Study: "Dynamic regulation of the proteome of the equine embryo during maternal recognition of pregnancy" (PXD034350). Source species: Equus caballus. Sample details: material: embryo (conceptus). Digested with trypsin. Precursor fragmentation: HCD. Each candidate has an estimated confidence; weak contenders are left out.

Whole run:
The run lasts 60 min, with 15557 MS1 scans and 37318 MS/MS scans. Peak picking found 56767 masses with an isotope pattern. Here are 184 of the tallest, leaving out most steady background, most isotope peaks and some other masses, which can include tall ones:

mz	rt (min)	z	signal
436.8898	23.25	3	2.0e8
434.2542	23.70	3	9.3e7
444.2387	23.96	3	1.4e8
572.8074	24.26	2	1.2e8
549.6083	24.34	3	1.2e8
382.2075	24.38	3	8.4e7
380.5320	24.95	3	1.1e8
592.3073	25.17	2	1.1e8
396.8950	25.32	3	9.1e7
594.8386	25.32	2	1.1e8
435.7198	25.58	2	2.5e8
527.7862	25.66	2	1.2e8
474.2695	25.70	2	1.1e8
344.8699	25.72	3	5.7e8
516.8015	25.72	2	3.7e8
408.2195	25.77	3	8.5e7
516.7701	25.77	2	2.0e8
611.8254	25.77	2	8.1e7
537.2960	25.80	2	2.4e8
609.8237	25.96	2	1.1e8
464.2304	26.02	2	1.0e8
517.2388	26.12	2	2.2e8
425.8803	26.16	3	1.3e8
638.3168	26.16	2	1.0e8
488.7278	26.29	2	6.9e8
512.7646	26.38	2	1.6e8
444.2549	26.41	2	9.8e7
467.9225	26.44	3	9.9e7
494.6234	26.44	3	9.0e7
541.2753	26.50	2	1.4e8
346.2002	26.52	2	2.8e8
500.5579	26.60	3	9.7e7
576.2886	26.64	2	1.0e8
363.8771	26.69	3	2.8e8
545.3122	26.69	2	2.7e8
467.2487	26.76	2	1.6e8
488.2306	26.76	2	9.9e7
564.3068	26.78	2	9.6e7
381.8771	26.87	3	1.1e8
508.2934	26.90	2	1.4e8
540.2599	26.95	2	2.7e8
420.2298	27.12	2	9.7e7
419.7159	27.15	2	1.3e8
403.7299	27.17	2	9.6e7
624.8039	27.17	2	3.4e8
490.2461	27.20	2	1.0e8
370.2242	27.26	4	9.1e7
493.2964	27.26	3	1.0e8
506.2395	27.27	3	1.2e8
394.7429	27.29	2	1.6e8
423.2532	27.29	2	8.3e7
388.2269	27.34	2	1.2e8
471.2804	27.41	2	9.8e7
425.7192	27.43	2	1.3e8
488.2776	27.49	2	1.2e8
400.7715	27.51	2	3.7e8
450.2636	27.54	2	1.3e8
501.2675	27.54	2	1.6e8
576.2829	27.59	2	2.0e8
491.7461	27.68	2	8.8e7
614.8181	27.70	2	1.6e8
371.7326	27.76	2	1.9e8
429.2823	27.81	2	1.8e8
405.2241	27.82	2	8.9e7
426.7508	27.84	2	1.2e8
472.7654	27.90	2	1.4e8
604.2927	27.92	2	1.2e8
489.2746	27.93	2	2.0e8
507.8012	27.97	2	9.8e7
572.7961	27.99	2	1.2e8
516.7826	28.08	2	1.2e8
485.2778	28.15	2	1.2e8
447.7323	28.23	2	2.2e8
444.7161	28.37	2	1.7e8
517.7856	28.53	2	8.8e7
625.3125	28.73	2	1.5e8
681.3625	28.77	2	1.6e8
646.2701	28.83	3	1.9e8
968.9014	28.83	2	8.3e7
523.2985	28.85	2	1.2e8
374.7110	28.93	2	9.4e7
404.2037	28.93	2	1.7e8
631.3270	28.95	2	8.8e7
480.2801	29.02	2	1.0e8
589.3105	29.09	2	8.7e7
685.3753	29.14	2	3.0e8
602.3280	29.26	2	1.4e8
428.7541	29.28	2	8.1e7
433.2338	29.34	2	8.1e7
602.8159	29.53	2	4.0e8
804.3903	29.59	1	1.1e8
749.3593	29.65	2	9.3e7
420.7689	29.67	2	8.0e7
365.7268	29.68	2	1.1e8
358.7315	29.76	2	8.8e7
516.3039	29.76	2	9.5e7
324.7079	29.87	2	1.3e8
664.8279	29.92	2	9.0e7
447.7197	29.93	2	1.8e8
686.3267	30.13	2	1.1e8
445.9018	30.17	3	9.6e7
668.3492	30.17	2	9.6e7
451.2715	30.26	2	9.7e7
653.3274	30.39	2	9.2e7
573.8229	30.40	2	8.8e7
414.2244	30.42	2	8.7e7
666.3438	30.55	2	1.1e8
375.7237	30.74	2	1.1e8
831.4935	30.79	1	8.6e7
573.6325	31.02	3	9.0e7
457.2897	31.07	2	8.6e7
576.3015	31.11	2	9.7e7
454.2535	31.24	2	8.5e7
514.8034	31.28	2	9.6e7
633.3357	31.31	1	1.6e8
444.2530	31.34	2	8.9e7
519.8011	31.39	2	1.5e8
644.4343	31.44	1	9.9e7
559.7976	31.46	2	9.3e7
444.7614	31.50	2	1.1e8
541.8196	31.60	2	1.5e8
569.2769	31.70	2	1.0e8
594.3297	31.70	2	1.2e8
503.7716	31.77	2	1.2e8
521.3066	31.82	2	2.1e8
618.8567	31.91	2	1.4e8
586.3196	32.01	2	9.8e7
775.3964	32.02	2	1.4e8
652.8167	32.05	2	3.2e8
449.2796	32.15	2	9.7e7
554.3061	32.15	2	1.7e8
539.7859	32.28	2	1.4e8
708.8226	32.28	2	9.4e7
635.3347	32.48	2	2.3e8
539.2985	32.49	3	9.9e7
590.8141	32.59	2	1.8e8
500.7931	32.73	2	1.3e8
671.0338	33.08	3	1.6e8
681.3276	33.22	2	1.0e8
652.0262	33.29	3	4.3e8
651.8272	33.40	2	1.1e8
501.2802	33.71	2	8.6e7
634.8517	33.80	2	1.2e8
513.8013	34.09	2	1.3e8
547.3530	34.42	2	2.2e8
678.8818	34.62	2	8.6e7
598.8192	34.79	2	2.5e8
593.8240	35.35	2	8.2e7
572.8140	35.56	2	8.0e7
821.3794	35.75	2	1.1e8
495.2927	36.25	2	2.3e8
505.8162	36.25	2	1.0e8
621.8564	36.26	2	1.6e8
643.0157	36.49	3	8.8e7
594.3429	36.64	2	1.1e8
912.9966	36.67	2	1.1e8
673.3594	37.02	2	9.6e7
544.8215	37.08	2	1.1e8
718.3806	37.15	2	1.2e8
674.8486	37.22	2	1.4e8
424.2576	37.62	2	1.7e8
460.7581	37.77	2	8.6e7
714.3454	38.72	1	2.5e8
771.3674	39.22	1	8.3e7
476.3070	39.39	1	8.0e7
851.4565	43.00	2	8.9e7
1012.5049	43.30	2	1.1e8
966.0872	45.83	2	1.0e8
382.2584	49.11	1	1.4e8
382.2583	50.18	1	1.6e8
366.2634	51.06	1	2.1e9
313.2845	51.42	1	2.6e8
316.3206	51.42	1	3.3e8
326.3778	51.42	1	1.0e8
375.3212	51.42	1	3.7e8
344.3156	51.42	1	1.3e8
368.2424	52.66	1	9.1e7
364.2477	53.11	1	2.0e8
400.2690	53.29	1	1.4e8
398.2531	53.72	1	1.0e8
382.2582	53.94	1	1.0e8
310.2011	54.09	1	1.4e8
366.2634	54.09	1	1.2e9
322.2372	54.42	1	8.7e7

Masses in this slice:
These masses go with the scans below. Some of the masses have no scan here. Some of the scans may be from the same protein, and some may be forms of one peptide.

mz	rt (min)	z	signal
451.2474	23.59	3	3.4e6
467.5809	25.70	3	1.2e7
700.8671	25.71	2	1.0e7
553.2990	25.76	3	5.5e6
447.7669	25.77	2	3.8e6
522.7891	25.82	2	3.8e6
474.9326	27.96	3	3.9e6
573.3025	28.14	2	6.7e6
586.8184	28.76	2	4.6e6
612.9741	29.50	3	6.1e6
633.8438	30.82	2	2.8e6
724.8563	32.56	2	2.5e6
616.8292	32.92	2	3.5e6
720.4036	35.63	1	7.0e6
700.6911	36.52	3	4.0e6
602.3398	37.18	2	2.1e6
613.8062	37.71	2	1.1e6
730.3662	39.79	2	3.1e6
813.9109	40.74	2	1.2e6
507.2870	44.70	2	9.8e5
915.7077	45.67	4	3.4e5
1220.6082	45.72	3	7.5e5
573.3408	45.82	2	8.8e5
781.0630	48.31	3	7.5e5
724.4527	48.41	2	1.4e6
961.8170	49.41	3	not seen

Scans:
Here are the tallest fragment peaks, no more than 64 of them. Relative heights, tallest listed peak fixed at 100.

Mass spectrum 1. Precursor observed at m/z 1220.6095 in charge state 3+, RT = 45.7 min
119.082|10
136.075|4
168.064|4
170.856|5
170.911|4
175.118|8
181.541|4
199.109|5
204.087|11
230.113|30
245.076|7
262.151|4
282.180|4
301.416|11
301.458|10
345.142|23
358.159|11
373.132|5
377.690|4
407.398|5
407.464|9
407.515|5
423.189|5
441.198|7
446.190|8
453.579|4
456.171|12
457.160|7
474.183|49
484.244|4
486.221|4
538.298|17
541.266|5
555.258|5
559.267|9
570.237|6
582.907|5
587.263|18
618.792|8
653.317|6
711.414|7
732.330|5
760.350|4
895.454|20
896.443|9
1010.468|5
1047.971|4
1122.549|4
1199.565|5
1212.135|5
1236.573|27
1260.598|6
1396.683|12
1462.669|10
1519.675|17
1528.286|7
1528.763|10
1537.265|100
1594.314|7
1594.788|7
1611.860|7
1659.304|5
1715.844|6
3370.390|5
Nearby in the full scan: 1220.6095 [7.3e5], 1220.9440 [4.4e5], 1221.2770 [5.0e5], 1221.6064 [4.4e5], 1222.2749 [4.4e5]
Fragment assignments: 136.075 = imm Y; 175.118 = y1; 230.113 = b2; 245.076 = int(DE); 262.151 = y2; 282.180 = int(IPA); 345.142 = b3; 358.159 = int(DEI); 373.132 = int(QDE); 446.190 = a4; 456.171 = b4-H2O; 457.160 = b4-NH3; 474.183 = b4; 486.221 = int(QDEI); 538.298 = y4; 570.237 = b5-NH3; 587.263 = b5; 618.792 = y10++; 653.317 = y5; 760.350 = y13++; 895.454 = y7; 1010.468 = y8; 1236.573 = y10; 1396.683 = y25++; 1462.669 = y12; 1519.675 = y13; 1528.286 = y28-H2O++; 1528.763 = y28-NH3++; 1537.265 = y28++; 1715.844 = y31++
Proposed peptide: TQDEIPALSVSRPQTGLSFLGPEPEDLEDLYSR (90%)

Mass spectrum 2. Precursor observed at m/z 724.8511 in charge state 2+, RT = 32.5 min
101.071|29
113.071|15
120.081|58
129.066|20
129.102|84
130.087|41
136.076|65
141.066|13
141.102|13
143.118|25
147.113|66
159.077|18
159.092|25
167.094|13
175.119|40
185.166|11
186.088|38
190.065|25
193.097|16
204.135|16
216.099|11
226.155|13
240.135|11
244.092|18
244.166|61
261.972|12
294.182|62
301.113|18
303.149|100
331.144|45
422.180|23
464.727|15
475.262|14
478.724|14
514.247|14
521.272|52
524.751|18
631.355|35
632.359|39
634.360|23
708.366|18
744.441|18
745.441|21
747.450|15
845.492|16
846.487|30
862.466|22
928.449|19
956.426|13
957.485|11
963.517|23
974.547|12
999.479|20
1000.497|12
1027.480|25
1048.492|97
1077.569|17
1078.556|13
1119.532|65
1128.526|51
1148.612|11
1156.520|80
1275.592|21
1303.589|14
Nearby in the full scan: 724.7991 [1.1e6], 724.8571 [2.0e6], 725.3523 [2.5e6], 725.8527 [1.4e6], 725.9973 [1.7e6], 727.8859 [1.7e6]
Fragment assignments: 101.071 = a2; 129.066 = b2; 129.102 = y1-H2O; 130.087 = y1-NH3; 136.076 = imm Y; 147.113 = y1; 186.088 = b3; 226.155 = y2-H2O; 244.092 = int(AGD); 244.166 = y2; 301.113 = b4; 521.272 = y5; 634.360 = y6; 747.450 = y7; 862.466 = y8; 928.449 = b10; 963.517 = y9; 1077.569 = y10; 1148.612 = y11
Proposed peptide: GAGDANTDLIGGYPK (90%)

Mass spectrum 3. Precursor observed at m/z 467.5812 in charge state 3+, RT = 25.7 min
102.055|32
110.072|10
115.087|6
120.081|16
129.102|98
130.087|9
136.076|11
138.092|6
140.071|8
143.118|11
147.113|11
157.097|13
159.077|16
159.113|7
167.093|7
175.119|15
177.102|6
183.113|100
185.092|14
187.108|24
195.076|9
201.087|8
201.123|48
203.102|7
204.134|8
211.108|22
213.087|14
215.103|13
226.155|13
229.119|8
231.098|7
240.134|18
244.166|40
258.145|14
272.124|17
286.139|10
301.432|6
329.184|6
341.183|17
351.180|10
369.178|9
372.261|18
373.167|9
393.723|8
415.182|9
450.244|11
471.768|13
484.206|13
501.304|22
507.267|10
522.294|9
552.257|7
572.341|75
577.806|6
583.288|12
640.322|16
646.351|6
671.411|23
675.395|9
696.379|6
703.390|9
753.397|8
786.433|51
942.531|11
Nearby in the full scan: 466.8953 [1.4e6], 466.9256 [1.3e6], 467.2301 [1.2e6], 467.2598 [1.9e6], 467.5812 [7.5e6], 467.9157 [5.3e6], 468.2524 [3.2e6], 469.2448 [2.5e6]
Fragment assignments: 102.055 = a1; 129.102 = y1-H2O; 130.087 = y1-NH3; 147.113 = y1; 201.123 = a2; 211.108 = b2-H2O; 226.155 = y2-H2O; 229.119 = b2; 240.134 = int(TGV-H2O); 244.166 = y2; 258.145 = int(TGV); 272.124 = int(GVD); 286.139 = int(DVA); 329.184 = int(AEK); 372.261 = y3; 393.723 = y7++; 415.182 = int(DVAE); 471.768 = y9++; 501.304 = y4; 522.294 = y10++; 572.341 = y5; 577.806 = y11-H2O++; 671.411 = y6; 786.433 = y7; 942.531 = y9
Proposed peptide: EVETGVDVAEKPK (99%)

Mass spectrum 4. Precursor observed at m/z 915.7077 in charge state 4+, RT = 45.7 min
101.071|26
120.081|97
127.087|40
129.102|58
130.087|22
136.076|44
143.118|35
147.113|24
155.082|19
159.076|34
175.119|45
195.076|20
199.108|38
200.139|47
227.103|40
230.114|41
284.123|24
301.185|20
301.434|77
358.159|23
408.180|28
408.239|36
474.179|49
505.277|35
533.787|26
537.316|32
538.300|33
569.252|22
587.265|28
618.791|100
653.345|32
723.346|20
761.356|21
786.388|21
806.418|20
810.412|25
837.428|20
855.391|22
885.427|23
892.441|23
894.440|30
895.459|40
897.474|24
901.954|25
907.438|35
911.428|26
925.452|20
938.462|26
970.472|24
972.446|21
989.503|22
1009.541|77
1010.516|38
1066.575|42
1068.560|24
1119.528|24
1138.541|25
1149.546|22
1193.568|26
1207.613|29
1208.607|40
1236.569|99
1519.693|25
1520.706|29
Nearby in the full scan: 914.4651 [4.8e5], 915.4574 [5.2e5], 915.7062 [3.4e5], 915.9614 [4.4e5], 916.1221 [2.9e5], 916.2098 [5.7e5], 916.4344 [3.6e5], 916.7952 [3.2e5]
The same neutral mass as scan 1, at another charge and at about the same time. Shared peaks include that scan's b4, b5, y1, y4, y7, y10, y10++ and y13.
Fragment assignments: 101.071 = imm Q; 120.081 = imm F; 136.076 = imm Y; 175.119 = y1; 230.114 = b2; 284.123 = int(GPE); 358.159 = int(DEI); 474.179 = b4; 538.300 = y4; 569.252 = b5-H2O; 587.265 = b5; 618.791 = y10++; 895.459 = y7; 897.474 = b17++; 1236.569 = y10; 1519.693 = y13; 1520.706 = y13 13C
Proposed peptide: TQDEIPALSVSRPQTGLSFLGPEPEDLEDLYSR (90%)

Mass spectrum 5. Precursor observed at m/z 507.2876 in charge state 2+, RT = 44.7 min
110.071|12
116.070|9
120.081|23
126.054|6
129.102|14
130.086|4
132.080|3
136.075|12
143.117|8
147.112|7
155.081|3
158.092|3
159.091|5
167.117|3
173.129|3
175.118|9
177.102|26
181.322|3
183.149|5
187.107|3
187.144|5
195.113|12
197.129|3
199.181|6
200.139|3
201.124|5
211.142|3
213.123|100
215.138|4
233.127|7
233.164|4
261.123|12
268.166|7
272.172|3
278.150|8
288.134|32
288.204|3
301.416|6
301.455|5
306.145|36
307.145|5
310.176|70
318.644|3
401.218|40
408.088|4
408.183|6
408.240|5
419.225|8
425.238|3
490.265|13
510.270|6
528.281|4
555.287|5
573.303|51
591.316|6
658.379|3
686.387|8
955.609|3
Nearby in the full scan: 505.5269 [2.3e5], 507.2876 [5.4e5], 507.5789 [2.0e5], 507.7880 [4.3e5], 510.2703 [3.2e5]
Fragment assignments: 116.070 = y1; 120.081 = imm F; 177.102 = a1; 183.149 = int(LP-CO); 187.144 = int(TI-CO); 195.113 = y2-H2O; 197.129 = int(TI-H2O); 211.142 = int(LP); 213.123 = y2; 215.138 = int(TI); 278.150 = a2; 288.134 = b2-H2O; 306.145 = b2; 310.176 = y3; 401.218 = b3-H2O; 419.225 = b3; 490.265 = b4; 573.303 = b5-H2O; 591.316 = b5; 686.387 = b6-H2O
Proposed peptide: (cam)-FTIATLPPP (75%); else none of these (25%)

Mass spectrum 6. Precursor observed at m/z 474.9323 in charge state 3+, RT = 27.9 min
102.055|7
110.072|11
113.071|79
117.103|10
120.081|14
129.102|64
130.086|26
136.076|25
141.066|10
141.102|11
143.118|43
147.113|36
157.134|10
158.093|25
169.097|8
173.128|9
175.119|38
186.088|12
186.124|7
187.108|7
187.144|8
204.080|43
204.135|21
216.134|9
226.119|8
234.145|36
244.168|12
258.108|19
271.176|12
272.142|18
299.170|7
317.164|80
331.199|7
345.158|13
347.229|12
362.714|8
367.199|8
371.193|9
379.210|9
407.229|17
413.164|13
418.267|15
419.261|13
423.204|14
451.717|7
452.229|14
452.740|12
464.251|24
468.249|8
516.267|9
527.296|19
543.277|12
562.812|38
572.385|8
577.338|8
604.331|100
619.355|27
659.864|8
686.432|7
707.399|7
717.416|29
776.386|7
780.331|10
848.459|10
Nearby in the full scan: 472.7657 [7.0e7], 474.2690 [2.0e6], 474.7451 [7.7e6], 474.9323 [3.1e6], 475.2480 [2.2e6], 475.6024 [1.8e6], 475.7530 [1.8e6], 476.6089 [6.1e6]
Fragment assignments: 102.055 = imm E; 158.093 = a2; 175.119 = y1; 186.088 = b2; 271.176 = a3; 299.170 = b3; 362.714 = y7++; 419.261 = y8++; 527.296 = y10++; 562.812 = y11++; 619.355 = y12++; 707.399 = y7-NH3
Proposed peptide: NALASELGPAPARR (90%)

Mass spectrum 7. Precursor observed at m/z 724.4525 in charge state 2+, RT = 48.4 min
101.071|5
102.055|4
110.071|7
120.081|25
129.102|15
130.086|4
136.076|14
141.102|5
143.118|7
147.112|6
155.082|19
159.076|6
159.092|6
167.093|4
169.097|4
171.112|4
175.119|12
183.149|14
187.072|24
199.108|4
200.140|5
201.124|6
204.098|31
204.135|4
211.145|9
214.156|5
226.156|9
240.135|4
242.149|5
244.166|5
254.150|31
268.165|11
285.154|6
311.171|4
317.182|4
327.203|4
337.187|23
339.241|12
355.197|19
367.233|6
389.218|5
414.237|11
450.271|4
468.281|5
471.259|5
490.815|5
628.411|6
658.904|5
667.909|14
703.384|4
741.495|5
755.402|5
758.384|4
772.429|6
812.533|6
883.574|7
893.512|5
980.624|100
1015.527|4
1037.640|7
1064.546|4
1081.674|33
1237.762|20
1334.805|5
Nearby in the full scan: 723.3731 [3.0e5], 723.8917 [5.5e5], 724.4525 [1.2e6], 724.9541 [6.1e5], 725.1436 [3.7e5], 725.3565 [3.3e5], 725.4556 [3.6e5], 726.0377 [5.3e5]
Fragment assignments: 141.102 = int(PA-CO); 155.082 = int(PG); 169.097 = int(PA); 171.112 = int(TP-CO); 175.119 = y1; 183.149 = a2; 199.108 = int(TP); 201.124 = int(VT); 211.145 = b2; 240.135 = int(PAA); 254.150 = int(PGV); 268.165 = b3; 339.241 = a4; 355.197 = int(PGVT); 367.233 = b4; 450.271 = b5-H2O; 468.281 = b5; 490.815 = y9++; 628.411 = y5; 658.904 = y13-H2O++; 667.909 = y13++; 741.495 = y6; 812.533 = y7; 883.574 = y8; 980.624 = y9; 1081.674 = y10; 1237.762 = y12; 1334.805 = y13
Proposed peptide: IPGVTPAALINLLR (99%)

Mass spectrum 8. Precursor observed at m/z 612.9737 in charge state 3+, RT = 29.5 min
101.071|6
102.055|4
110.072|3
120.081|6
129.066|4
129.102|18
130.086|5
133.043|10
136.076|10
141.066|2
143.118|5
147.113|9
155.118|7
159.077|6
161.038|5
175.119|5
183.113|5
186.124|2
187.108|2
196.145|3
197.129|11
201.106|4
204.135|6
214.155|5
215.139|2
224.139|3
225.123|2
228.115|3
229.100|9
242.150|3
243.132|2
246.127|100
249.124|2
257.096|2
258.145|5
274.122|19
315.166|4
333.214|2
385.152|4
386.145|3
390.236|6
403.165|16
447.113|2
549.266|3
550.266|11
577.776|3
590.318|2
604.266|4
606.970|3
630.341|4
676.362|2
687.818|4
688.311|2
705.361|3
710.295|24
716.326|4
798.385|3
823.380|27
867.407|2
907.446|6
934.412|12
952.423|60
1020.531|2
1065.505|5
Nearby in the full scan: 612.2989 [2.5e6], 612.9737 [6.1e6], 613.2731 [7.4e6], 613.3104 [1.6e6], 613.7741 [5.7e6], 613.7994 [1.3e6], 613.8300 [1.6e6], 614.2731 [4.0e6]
Fragment assignments: 101.071 = a2; 102.055 = imm E; 129.066 = b2; 129.102 = y1-H2O; 130.086 = y1-NH3; 136.076 = imm Y; 147.113 = y1; 258.145 = y2-H2O; 630.341 = y5; 907.446 = y8; 1020.531 = y9
Proposed peptide: GAGDANTDLIGGYPKEEK with an M+2 precursor (70%); else none of these (30%)

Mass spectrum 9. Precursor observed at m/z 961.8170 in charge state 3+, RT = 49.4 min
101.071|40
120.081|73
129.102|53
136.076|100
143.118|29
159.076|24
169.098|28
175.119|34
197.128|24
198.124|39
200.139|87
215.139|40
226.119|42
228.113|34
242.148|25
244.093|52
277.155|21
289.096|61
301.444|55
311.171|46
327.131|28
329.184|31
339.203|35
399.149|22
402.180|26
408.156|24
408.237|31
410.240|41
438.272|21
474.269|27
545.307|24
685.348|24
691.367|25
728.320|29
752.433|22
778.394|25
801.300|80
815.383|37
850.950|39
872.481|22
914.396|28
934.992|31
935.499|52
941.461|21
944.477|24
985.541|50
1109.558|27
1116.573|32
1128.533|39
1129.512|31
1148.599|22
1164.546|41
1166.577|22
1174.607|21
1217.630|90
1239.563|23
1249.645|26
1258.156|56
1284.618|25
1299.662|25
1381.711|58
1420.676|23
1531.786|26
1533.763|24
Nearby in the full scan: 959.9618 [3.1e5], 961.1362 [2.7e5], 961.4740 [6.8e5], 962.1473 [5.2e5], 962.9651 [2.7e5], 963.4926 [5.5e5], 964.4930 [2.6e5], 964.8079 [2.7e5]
Fragment assignments: -
Proposed peptide: unknown

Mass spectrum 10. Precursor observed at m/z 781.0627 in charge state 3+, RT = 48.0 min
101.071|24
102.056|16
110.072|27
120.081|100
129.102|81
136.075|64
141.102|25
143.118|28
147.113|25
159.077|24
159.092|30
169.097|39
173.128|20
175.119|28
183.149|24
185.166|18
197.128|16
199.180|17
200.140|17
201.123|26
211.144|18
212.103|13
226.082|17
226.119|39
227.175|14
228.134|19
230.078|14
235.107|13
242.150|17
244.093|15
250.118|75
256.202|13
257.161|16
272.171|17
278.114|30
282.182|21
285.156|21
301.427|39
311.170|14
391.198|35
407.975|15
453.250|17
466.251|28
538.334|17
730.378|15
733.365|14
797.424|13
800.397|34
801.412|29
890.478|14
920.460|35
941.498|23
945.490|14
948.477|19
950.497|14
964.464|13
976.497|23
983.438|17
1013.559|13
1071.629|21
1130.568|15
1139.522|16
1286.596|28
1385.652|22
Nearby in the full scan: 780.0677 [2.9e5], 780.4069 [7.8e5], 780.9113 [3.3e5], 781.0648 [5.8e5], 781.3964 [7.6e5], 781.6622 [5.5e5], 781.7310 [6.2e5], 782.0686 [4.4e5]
Fragment assignments: 110.072 = imm H; 120.081 = imm F; 136.075 = imm Y; 175.119 = y1; 250.118 = a2; 272.171 = y2; 278.114 = b2; 282.182 = int(LPA); 285.156 = int(ING); 391.198 = b3; 466.251 = y3; 1139.522 = y9; 1286.596 = y10; 1385.652 = y11
Proposed peptide: NYLPAINGIVFLVDC(cam)ADH(cam)PR (40%); else none of these (60%)

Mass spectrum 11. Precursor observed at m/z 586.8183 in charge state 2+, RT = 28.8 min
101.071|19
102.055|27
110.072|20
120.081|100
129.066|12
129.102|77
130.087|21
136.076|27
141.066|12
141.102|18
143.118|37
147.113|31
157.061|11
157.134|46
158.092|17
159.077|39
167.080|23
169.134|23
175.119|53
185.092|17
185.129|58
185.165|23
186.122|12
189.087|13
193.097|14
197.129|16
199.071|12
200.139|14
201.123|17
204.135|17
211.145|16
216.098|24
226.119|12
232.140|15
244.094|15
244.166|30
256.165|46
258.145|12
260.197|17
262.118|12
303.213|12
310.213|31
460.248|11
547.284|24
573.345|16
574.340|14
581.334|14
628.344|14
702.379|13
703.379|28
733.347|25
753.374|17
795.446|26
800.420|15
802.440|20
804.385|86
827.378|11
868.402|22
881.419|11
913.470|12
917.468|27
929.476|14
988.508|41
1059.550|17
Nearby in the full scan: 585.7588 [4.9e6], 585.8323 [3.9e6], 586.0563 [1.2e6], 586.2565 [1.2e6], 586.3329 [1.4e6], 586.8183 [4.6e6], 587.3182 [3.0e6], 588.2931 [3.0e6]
Fragment assignments: 102.055 = imm E; 157.134 = a2; 158.092 = y1-NH3; 175.119 = y1; 185.129 = b2; 256.165 = b3; 460.248 = y4; 547.284 = y5; 733.347 = y6; 804.385 = y7; 917.468 = y8; 988.508 = y9; 1059.550 = y10
Proposed peptide: LAAIAE(cam)SGVER (75%); else none of these (25%)

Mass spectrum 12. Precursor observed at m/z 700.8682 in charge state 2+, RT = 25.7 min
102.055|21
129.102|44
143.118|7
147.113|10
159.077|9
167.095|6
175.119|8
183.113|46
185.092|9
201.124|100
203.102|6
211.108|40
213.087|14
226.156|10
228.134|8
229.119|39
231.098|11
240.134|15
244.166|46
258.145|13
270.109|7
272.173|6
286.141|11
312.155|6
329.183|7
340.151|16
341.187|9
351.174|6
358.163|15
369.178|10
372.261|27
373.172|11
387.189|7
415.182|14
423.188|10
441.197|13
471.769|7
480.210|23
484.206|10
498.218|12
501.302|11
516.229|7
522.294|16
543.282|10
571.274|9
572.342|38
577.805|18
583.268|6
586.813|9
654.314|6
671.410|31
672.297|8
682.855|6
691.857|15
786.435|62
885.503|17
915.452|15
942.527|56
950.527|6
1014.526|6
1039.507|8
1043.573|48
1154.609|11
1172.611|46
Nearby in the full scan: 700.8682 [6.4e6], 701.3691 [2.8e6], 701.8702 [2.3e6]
The same neutral mass as scan 3, in a different charge state and at about the same time. Shared peaks include scan 3's y3, y4, y5, y6, y7, y9, y9++ and y10++.
Fragment assignments: 102.055 = a1; 129.102 = y1-H2O; 147.113 = y1; 159.077 = int(TG); 201.124 = a2; 203.102 = int(ET-CO); 211.108 = b2-H2O; 213.087 = int(ET-H2O); 226.156 = y2-H2O; 229.119 = b2; 231.098 = int(ET); 240.134 = int(EK-H2O); 244.166 = y2; 258.145 = int(EK); 286.141 = int(DVA); 329.183 = int(AEK); 340.151 = b3-H2O; 358.163 = b3; 372.261 = y3; 373.172 = int(TGVD); 387.189 = int(VETG); 415.182 = int(DVAE); 441.197 = b4-H2O; 471.769 = y9++; 498.218 = b5-H2O; 501.302 = y4; 516.229 = b5; 522.294 = y10++; 572.342 = y5; 577.805 = y11-H2O++; 586.813 = y11++; 671.410 = y6; 691.857 = p-H2O++; 786.435 = y7; 885.503 = y8; 942.527 = y9; 1043.573 = y10; 1154.609 = y11-H2O; 1172.611 = y11
Proposed peptide: EVETGVDVAEKPK (99%)

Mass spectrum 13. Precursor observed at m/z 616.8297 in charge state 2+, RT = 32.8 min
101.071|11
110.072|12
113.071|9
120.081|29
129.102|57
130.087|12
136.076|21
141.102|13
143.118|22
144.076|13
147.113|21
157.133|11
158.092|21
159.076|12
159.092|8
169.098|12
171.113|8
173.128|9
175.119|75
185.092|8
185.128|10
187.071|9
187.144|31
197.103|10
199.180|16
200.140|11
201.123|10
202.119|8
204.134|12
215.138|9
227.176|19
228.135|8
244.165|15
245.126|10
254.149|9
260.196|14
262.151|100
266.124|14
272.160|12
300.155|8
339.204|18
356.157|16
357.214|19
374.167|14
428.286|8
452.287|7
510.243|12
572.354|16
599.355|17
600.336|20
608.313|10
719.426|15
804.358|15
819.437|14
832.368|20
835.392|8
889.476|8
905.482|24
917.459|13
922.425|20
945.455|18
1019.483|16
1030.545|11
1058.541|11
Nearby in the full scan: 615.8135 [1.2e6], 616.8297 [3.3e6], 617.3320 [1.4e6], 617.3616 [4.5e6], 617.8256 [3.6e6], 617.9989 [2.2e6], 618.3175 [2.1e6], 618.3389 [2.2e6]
Fragment assignments: -
Proposed peptide: not identified

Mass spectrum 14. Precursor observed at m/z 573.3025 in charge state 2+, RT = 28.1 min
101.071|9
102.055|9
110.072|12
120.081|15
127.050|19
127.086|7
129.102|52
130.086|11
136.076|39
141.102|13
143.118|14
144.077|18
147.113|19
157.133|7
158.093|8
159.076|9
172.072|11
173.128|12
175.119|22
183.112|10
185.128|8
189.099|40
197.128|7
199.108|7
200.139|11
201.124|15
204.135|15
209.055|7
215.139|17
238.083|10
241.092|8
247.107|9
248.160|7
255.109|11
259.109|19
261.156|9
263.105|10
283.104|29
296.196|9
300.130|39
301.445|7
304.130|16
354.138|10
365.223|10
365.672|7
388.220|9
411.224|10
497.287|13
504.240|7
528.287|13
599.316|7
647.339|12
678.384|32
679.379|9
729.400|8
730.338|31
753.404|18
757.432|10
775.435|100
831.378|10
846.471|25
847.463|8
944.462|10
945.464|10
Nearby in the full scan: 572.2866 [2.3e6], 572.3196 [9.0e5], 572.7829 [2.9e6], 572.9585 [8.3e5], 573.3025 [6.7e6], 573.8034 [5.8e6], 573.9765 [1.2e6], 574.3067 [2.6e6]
Fragment assignments: 101.071 = imm Q; 129.102 = y1-H2O; 130.086 = y1-NH3; 136.076 = imm Y; 144.077 = a1; 147.113 = y1; 172.072 = b1; 248.160 = y2; 283.104 = b2-NH3; 300.130 = b2; 354.138 = b3-NH3; 388.220 = y7++; 411.224 = y3; 678.384 = y6; 757.432 = y7-H2O; 775.435 = y7; 846.471 = y8
Proposed peptide: (cam)-NQAPPGLYTK (80%); else none of these (20%)

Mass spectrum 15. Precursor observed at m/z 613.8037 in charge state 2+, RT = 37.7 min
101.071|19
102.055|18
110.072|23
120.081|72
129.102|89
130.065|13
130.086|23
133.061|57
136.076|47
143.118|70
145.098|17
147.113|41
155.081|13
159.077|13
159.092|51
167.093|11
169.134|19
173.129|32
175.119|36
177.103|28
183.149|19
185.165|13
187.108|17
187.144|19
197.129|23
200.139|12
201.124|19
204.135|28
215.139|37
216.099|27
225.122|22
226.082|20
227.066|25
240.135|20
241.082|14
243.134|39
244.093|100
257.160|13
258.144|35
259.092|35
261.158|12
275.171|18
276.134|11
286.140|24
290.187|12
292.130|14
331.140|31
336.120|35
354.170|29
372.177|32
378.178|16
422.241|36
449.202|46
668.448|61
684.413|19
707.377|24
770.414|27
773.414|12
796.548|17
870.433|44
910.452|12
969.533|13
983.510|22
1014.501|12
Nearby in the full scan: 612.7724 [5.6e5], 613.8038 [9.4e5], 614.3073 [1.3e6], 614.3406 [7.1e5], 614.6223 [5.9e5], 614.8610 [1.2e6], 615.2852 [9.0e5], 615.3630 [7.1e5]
Fragment assignments: 101.071 = imm Q; 120.081 = imm F; 129.102 = y1-H2O; 130.086 = y1-NH3; 136.076 = imm Y; 147.113 = y1; 216.099 = a2; 226.082 = b2-H2O; 227.066 = b2-NH3; 244.093 = b2; 257.160 = y2-H2O; 258.144 = y2-NH3; 275.171 = y2; 422.241 = y3; 449.202 = int(IYD(cam)); 707.377 = y5; 870.433 = y6; 983.510 = y7
Proposed peptide: DQIYD(cam)IFQK (75%); else none of these (25%)

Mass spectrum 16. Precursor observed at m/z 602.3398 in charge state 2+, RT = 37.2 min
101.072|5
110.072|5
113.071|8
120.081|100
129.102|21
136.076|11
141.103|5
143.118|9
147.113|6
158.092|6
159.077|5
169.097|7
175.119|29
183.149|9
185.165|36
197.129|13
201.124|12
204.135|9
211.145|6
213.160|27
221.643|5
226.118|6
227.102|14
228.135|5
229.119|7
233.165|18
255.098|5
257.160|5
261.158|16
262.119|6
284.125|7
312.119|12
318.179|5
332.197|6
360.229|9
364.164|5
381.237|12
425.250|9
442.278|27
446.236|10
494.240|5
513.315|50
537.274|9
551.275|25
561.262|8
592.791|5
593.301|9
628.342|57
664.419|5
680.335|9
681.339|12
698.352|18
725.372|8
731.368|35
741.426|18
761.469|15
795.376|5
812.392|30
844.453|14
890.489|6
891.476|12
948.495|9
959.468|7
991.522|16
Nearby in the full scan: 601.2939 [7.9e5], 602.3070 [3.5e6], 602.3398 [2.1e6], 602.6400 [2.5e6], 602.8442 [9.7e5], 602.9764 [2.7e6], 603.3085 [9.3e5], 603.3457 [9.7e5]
Fragment assignments: -
Proposed peptide: no peptide assigned

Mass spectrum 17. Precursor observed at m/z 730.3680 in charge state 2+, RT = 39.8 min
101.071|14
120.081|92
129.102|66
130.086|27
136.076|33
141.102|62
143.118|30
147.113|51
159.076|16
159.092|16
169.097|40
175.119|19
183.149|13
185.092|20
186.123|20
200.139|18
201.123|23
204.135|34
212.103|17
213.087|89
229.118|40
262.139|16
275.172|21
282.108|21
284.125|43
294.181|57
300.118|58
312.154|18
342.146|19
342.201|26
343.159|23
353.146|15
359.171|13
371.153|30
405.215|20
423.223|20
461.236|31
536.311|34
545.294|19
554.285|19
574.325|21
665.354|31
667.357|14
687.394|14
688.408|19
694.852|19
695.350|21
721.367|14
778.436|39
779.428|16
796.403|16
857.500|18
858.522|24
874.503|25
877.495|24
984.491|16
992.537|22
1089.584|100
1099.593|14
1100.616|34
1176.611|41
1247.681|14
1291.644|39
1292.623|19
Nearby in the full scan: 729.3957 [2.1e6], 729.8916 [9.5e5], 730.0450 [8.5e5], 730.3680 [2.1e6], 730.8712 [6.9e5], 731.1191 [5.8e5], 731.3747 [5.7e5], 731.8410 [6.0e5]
Fragment assignments: 120.081 = imm F; 129.102 = y1-H2O; 130.086 = y1-NH3; 141.102 = a2; 147.113 = y1; 169.097 = b2; 185.092 = int(SP); 213.087 = int(PD); 282.108 = int(PDS-H2O); 284.125 = b3; 294.181 = y2; 300.118 = int(PDS); 312.154 = int(PDV); 342.201 = int(VLE); 343.159 = a4; 353.146 = b4-H2O; 371.153 = b4; 405.215 = y3-H2O; 423.223 = y3; 536.311 = y4; 545.294 = y9++; 554.285 = int(PDVLE); 665.354 = y5; 694.852 = y12++; 695.350 = y12++ 13C; 721.367 = p-H2O++; 778.436 = y6; 877.495 = y7; 992.537 = y8; 1089.584 = y9; 1176.611 = y10; 1291.644 = y11
Proposed peptide: APDSPDVLEIEFK (99%)

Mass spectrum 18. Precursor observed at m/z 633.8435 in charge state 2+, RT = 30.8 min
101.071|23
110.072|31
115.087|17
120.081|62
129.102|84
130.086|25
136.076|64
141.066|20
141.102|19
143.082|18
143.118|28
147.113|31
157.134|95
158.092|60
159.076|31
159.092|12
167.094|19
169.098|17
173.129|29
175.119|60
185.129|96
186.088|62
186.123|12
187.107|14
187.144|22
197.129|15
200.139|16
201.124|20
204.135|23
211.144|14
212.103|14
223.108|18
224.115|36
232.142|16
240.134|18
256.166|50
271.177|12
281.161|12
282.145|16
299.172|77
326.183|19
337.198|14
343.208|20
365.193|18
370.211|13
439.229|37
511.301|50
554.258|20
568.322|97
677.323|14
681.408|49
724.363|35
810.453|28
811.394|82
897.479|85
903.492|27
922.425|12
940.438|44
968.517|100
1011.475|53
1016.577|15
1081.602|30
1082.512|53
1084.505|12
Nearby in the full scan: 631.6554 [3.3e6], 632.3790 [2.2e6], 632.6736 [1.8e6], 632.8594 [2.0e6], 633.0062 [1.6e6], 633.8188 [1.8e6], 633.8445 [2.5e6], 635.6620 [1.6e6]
Relative to scan 6, this peptide measures about 156.10 Da lighter. Shared peaks include scan 6's b2, b3 and y1.
Fragment assignments: 158.092 = a2; 175.119 = y1; 186.088 = b2; 240.134 = int(APA); 256.166 = int(ALA); 271.177 = a3; 281.161 = b3-H2O; 282.145 = b3-NH3; 299.172 = b3; 326.183 = y3-NH3; 343.208 = y3; 370.211 = b4; 439.229 = b5-H2O; 511.301 = y5; 568.322 = y6; 681.408 = y7; 810.453 = y8; 897.479 = y9; 968.517 = y10; 1081.602 = y11
Proposed peptide: NALASELGPAPAR (99%)

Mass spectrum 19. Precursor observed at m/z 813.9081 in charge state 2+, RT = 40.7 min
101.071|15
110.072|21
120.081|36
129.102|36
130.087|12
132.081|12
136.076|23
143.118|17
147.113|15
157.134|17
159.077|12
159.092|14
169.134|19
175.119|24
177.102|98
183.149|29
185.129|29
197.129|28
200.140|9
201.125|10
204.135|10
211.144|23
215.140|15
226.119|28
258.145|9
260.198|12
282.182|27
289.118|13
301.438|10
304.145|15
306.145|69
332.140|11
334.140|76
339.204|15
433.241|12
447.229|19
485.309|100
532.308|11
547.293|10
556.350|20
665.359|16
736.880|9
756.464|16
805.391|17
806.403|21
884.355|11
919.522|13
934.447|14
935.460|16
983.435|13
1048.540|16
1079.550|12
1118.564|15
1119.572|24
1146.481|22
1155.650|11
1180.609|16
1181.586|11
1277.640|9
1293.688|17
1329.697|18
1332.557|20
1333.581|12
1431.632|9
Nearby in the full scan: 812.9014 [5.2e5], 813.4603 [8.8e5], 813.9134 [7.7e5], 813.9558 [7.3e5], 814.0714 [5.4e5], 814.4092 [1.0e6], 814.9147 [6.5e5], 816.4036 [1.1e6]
Fragment assignments: 101.071 = imm Q; 120.081 = imm F; 129.102 = y1-H2O; 130.087 = y1-NH3; 136.076 = imm Y; 147.113 = y1; 157.134 = int(LA-CO); 177.102 = a1; 185.129 = int(LA); 197.129 = int(LT-H2O); 201.125 = int(SL); 215.140 = int(LT); 226.119 = int(PQ); 260.198 = y2; 282.182 = int(LAP); 306.145 = a2; 334.140 = b2; 339.204 = int(PQI); 447.229 = b3; 485.309 = y4; 556.350 = y5; 756.464 = y7; 919.522 = y8; 1079.550 = y9; 1180.609 = y10; 1293.688 = y11
Proposed peptide: (cam)-FELTC(cam)YSLAPQIK (20%); else FE(cam)LTC(cam)YSLAPQIK (15%); else none of these (65%)

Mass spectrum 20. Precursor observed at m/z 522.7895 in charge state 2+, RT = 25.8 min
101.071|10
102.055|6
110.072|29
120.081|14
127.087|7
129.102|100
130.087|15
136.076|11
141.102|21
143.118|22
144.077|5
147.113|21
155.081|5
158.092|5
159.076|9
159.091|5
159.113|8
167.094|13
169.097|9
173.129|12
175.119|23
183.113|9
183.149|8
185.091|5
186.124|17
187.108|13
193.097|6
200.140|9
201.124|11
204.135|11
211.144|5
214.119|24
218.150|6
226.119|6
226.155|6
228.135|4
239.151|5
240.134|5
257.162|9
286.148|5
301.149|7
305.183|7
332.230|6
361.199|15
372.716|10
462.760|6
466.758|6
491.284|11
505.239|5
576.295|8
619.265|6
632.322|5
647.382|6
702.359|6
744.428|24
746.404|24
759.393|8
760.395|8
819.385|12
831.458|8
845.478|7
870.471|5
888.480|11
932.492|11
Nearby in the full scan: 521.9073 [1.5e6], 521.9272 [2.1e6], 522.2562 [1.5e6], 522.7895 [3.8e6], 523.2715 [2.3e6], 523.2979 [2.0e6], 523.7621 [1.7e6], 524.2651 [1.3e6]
Fragment assignments: 129.102 = a1; 130.087 = y1-NH3; 147.113 = y1; 186.124 = a2; 200.140 = y2-H2O; 201.124 = y2-NH3; 214.119 = b2; 218.150 = y2; 301.149 = b3; 305.183 = y3; 372.716 = y8++; 491.284 = y5; 744.428 = y8; 831.458 = y9; 870.471 = y10-H2O; 888.480 = y10
Proposed peptide: (cam)-VGSPGVSVSAK (90%)

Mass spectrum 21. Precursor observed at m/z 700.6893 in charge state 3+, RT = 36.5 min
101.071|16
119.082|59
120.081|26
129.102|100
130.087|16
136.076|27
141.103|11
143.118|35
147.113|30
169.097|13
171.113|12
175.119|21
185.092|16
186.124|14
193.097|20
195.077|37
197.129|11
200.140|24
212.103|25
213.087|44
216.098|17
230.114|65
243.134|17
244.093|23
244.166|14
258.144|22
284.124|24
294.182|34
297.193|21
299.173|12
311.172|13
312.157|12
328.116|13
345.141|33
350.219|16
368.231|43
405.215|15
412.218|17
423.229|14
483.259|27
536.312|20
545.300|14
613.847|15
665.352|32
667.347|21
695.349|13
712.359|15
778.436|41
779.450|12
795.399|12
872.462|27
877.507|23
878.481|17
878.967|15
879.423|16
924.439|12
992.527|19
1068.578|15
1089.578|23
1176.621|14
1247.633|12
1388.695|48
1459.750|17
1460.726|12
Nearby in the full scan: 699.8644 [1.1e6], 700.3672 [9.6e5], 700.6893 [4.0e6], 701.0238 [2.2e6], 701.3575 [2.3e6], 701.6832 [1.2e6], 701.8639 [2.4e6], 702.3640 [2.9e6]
Relative to scan 17, the neutral mass is about 640.32 Da heavier. Recurring here: scan 17's y4, y5, y6, y7, y8, y9, y9++ and y10. Shifted by that mass: that scan's b3 to 924.439 (b9 here).
Fragment assignments: 101.071 = imm Q; 120.081 = imm F; 129.102 = y1-H2O; 130.087 = y1-NH3; 141.103 = int(PA-CO); 147.113 = y1; 169.097 = int(PA); 185.092 = int(SP); 200.140 = int(AK); 212.103 = b2-H2O; 213.087 = b2-NH3; 216.098 = int(QD-CO); 230.114 = b2; 243.134 = int(LE); 244.093 = int(QD); 284.124 = int(DPA); 294.182 = y2; 297.193 = int(PAK); 312.157 = b6-H2O++; 328.116 = b3-NH3; 345.141 = b3; 368.231 = int(PAKA); 405.215 = b8++; 412.218 = int(DPAK); 423.229 = y3; 536.312 = y4; 545.300 = y9++; 665.352 = y5; 695.349 = b7-NH3; 712.359 = b7; 778.436 = y6; 877.507 = y7; 924.439 = b9; 992.527 = y8; 1089.578 = y9; 1176.621 = y10; 1388.695 = y12; 1459.750 = y13
Proposed peptide: TQDPAKAPDSPDVLEIEFK (99%)

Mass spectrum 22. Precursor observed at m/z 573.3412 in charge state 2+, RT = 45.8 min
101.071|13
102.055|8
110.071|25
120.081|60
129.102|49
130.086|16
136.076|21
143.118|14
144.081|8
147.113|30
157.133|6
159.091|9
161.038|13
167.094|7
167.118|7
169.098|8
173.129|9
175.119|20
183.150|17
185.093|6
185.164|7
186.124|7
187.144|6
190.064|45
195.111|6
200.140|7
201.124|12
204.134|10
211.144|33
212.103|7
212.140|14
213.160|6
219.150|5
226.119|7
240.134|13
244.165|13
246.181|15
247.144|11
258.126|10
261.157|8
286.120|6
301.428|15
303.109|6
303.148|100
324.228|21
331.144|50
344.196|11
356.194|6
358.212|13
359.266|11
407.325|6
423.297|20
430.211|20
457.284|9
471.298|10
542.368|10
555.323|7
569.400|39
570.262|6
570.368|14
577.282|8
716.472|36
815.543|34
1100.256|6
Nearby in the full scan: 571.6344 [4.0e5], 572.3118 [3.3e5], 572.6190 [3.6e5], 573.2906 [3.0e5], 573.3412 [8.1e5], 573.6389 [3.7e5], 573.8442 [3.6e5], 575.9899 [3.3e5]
Fragment assignments: 120.081 = imm F; 129.102 = y1-H2O; 130.086 = y1-NH3; 147.113 = y1; 183.150 = int(PL-CO); 185.164 = int(LV-CO); 190.064 = a1; 211.144 = int(PL); 213.160 = int(LV); 219.150 = int(VF-CO); 246.181 = y2; 247.144 = int(VF); 303.148 = a2; 324.228 = int(PLI); 331.144 = b2; 344.196 = int(VFP); 358.212 = int(FPL); 359.266 = y3; 423.297 = int(PLIV); 430.211 = b3; 457.284 = int(LVFP); 471.298 = int(FPLI); 569.400 = y5; 577.282 = b4; 716.472 = y6; 815.543 = y7
Proposed peptide: (cam)-C(cam)LVFPLIVK (60%); else none of these (40%)

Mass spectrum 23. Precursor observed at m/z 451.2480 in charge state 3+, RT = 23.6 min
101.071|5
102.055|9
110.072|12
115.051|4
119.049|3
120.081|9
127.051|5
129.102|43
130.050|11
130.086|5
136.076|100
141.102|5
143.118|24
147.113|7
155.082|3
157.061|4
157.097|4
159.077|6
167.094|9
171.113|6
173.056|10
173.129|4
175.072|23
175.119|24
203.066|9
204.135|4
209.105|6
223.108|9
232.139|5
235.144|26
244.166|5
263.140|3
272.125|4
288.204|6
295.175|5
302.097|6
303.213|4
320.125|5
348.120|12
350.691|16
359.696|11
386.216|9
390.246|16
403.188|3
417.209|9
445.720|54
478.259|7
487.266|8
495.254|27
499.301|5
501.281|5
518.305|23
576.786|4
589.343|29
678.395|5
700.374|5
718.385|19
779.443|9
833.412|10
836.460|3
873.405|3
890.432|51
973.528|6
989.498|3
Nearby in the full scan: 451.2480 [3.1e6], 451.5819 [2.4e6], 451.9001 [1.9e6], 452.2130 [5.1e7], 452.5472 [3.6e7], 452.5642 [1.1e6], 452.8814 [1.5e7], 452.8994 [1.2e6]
Fragment assignments: 110.072 = imm H; 120.081 = imm F; 143.118 = a2; 171.113 = b2; 175.119 = y1; 288.204 = y2; 478.259 = y8-H2O++; 487.266 = y8++; 678.395 = y6; 779.443 = y7; 973.528 = y8
Proposed peptide: AVAHH(cam)TTAAFIR (40%); else none of these (60%)

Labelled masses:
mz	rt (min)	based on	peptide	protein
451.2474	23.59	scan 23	AVAHH(cam)TTAAFIR (only a guess)	PSMC4, if the peptide is right
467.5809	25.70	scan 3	EVETGVDVAEKPK	SLC16A1
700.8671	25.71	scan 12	EVETGVDVAEKPK	SLC16A1
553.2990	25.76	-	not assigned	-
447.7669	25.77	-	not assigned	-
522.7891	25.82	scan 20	(cam)-VGSPGVSVSAK	AHNAK
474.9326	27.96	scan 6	NALASELGPAPARR	SGPP1
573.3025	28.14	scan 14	(cam)-NQAPPGLYTK (uncertain)	ASS1, if the peptide is right
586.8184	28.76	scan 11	LAAIAE(cam)SGVER (uncertain)	PSMB6, if the peptide is right
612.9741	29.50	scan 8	GAGDANTDLIGGYPKEEK with an M+2 precursor (uncertain)	SLC16A1, if the peptide is right
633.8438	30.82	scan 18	NALASELGPAPAR	SGPP1
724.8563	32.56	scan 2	GAGDANTDLIGGYPK	SLC16A1
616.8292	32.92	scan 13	not assigned	-
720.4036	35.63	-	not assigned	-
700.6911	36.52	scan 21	TQDPAKAPDSPDVLEIEFK	ASS1
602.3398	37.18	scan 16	not assigned	-
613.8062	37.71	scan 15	DQIYD(cam)IFQK (uncertain)	EIF4A1, if the peptide is right
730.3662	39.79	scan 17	APDSPDVLEIEFK	ASS1
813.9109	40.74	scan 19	(cam)-FELTC(cam)YSLAPQIK (only a guess)	ASS1, if the peptide is right
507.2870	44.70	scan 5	(cam)-FTIATLPPP (uncertain)	PSMB6, if the peptide is right
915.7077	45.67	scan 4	TQDEIPALSVSRPQTGLSFLGPEPEDLEDLYSR	PSMC4
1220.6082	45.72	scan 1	TQDEIPALSVSRPQTGLSFLGPEPEDLEDLYSR	PSMC4
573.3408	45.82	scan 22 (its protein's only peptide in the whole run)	(cam)-C(cam)LVFPLIVK (uncertain)	OXA1L, if the peptide is right (rests on one peptide)
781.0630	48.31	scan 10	NYLPAINGIVFLVDC(cam)ADH(cam)PR (only a guess)	SAR1A, if the peptide is right
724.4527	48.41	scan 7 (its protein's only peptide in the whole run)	IPGVTPAALINLLR	MTO1 (rests on one peptide)
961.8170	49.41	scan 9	not assigned	-

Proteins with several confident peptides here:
- Scans 2, 3 and 12: 2 peptides of Monocarboxylate transporter 1 (SLC16A1, A0A3Q2HUY7). These scans cover residues 295-309 and 534-546 of its 570 residues. Scan 8 may belong here too.
- Scans 6 and 18: 2 peptides of Sphingosine-1-phosphate phosphatase 1 (SGPP1, F7AFM7). These scans cover residues 93-106 of its 443 residues.
- Scans 17 and 21: 2 peptides of Argininosuccinate synthase (ASS1, A0A3Q2HRU5). These scans cover residues 288-306 of its 490 residues. Scans 14 and 19 may belong here too.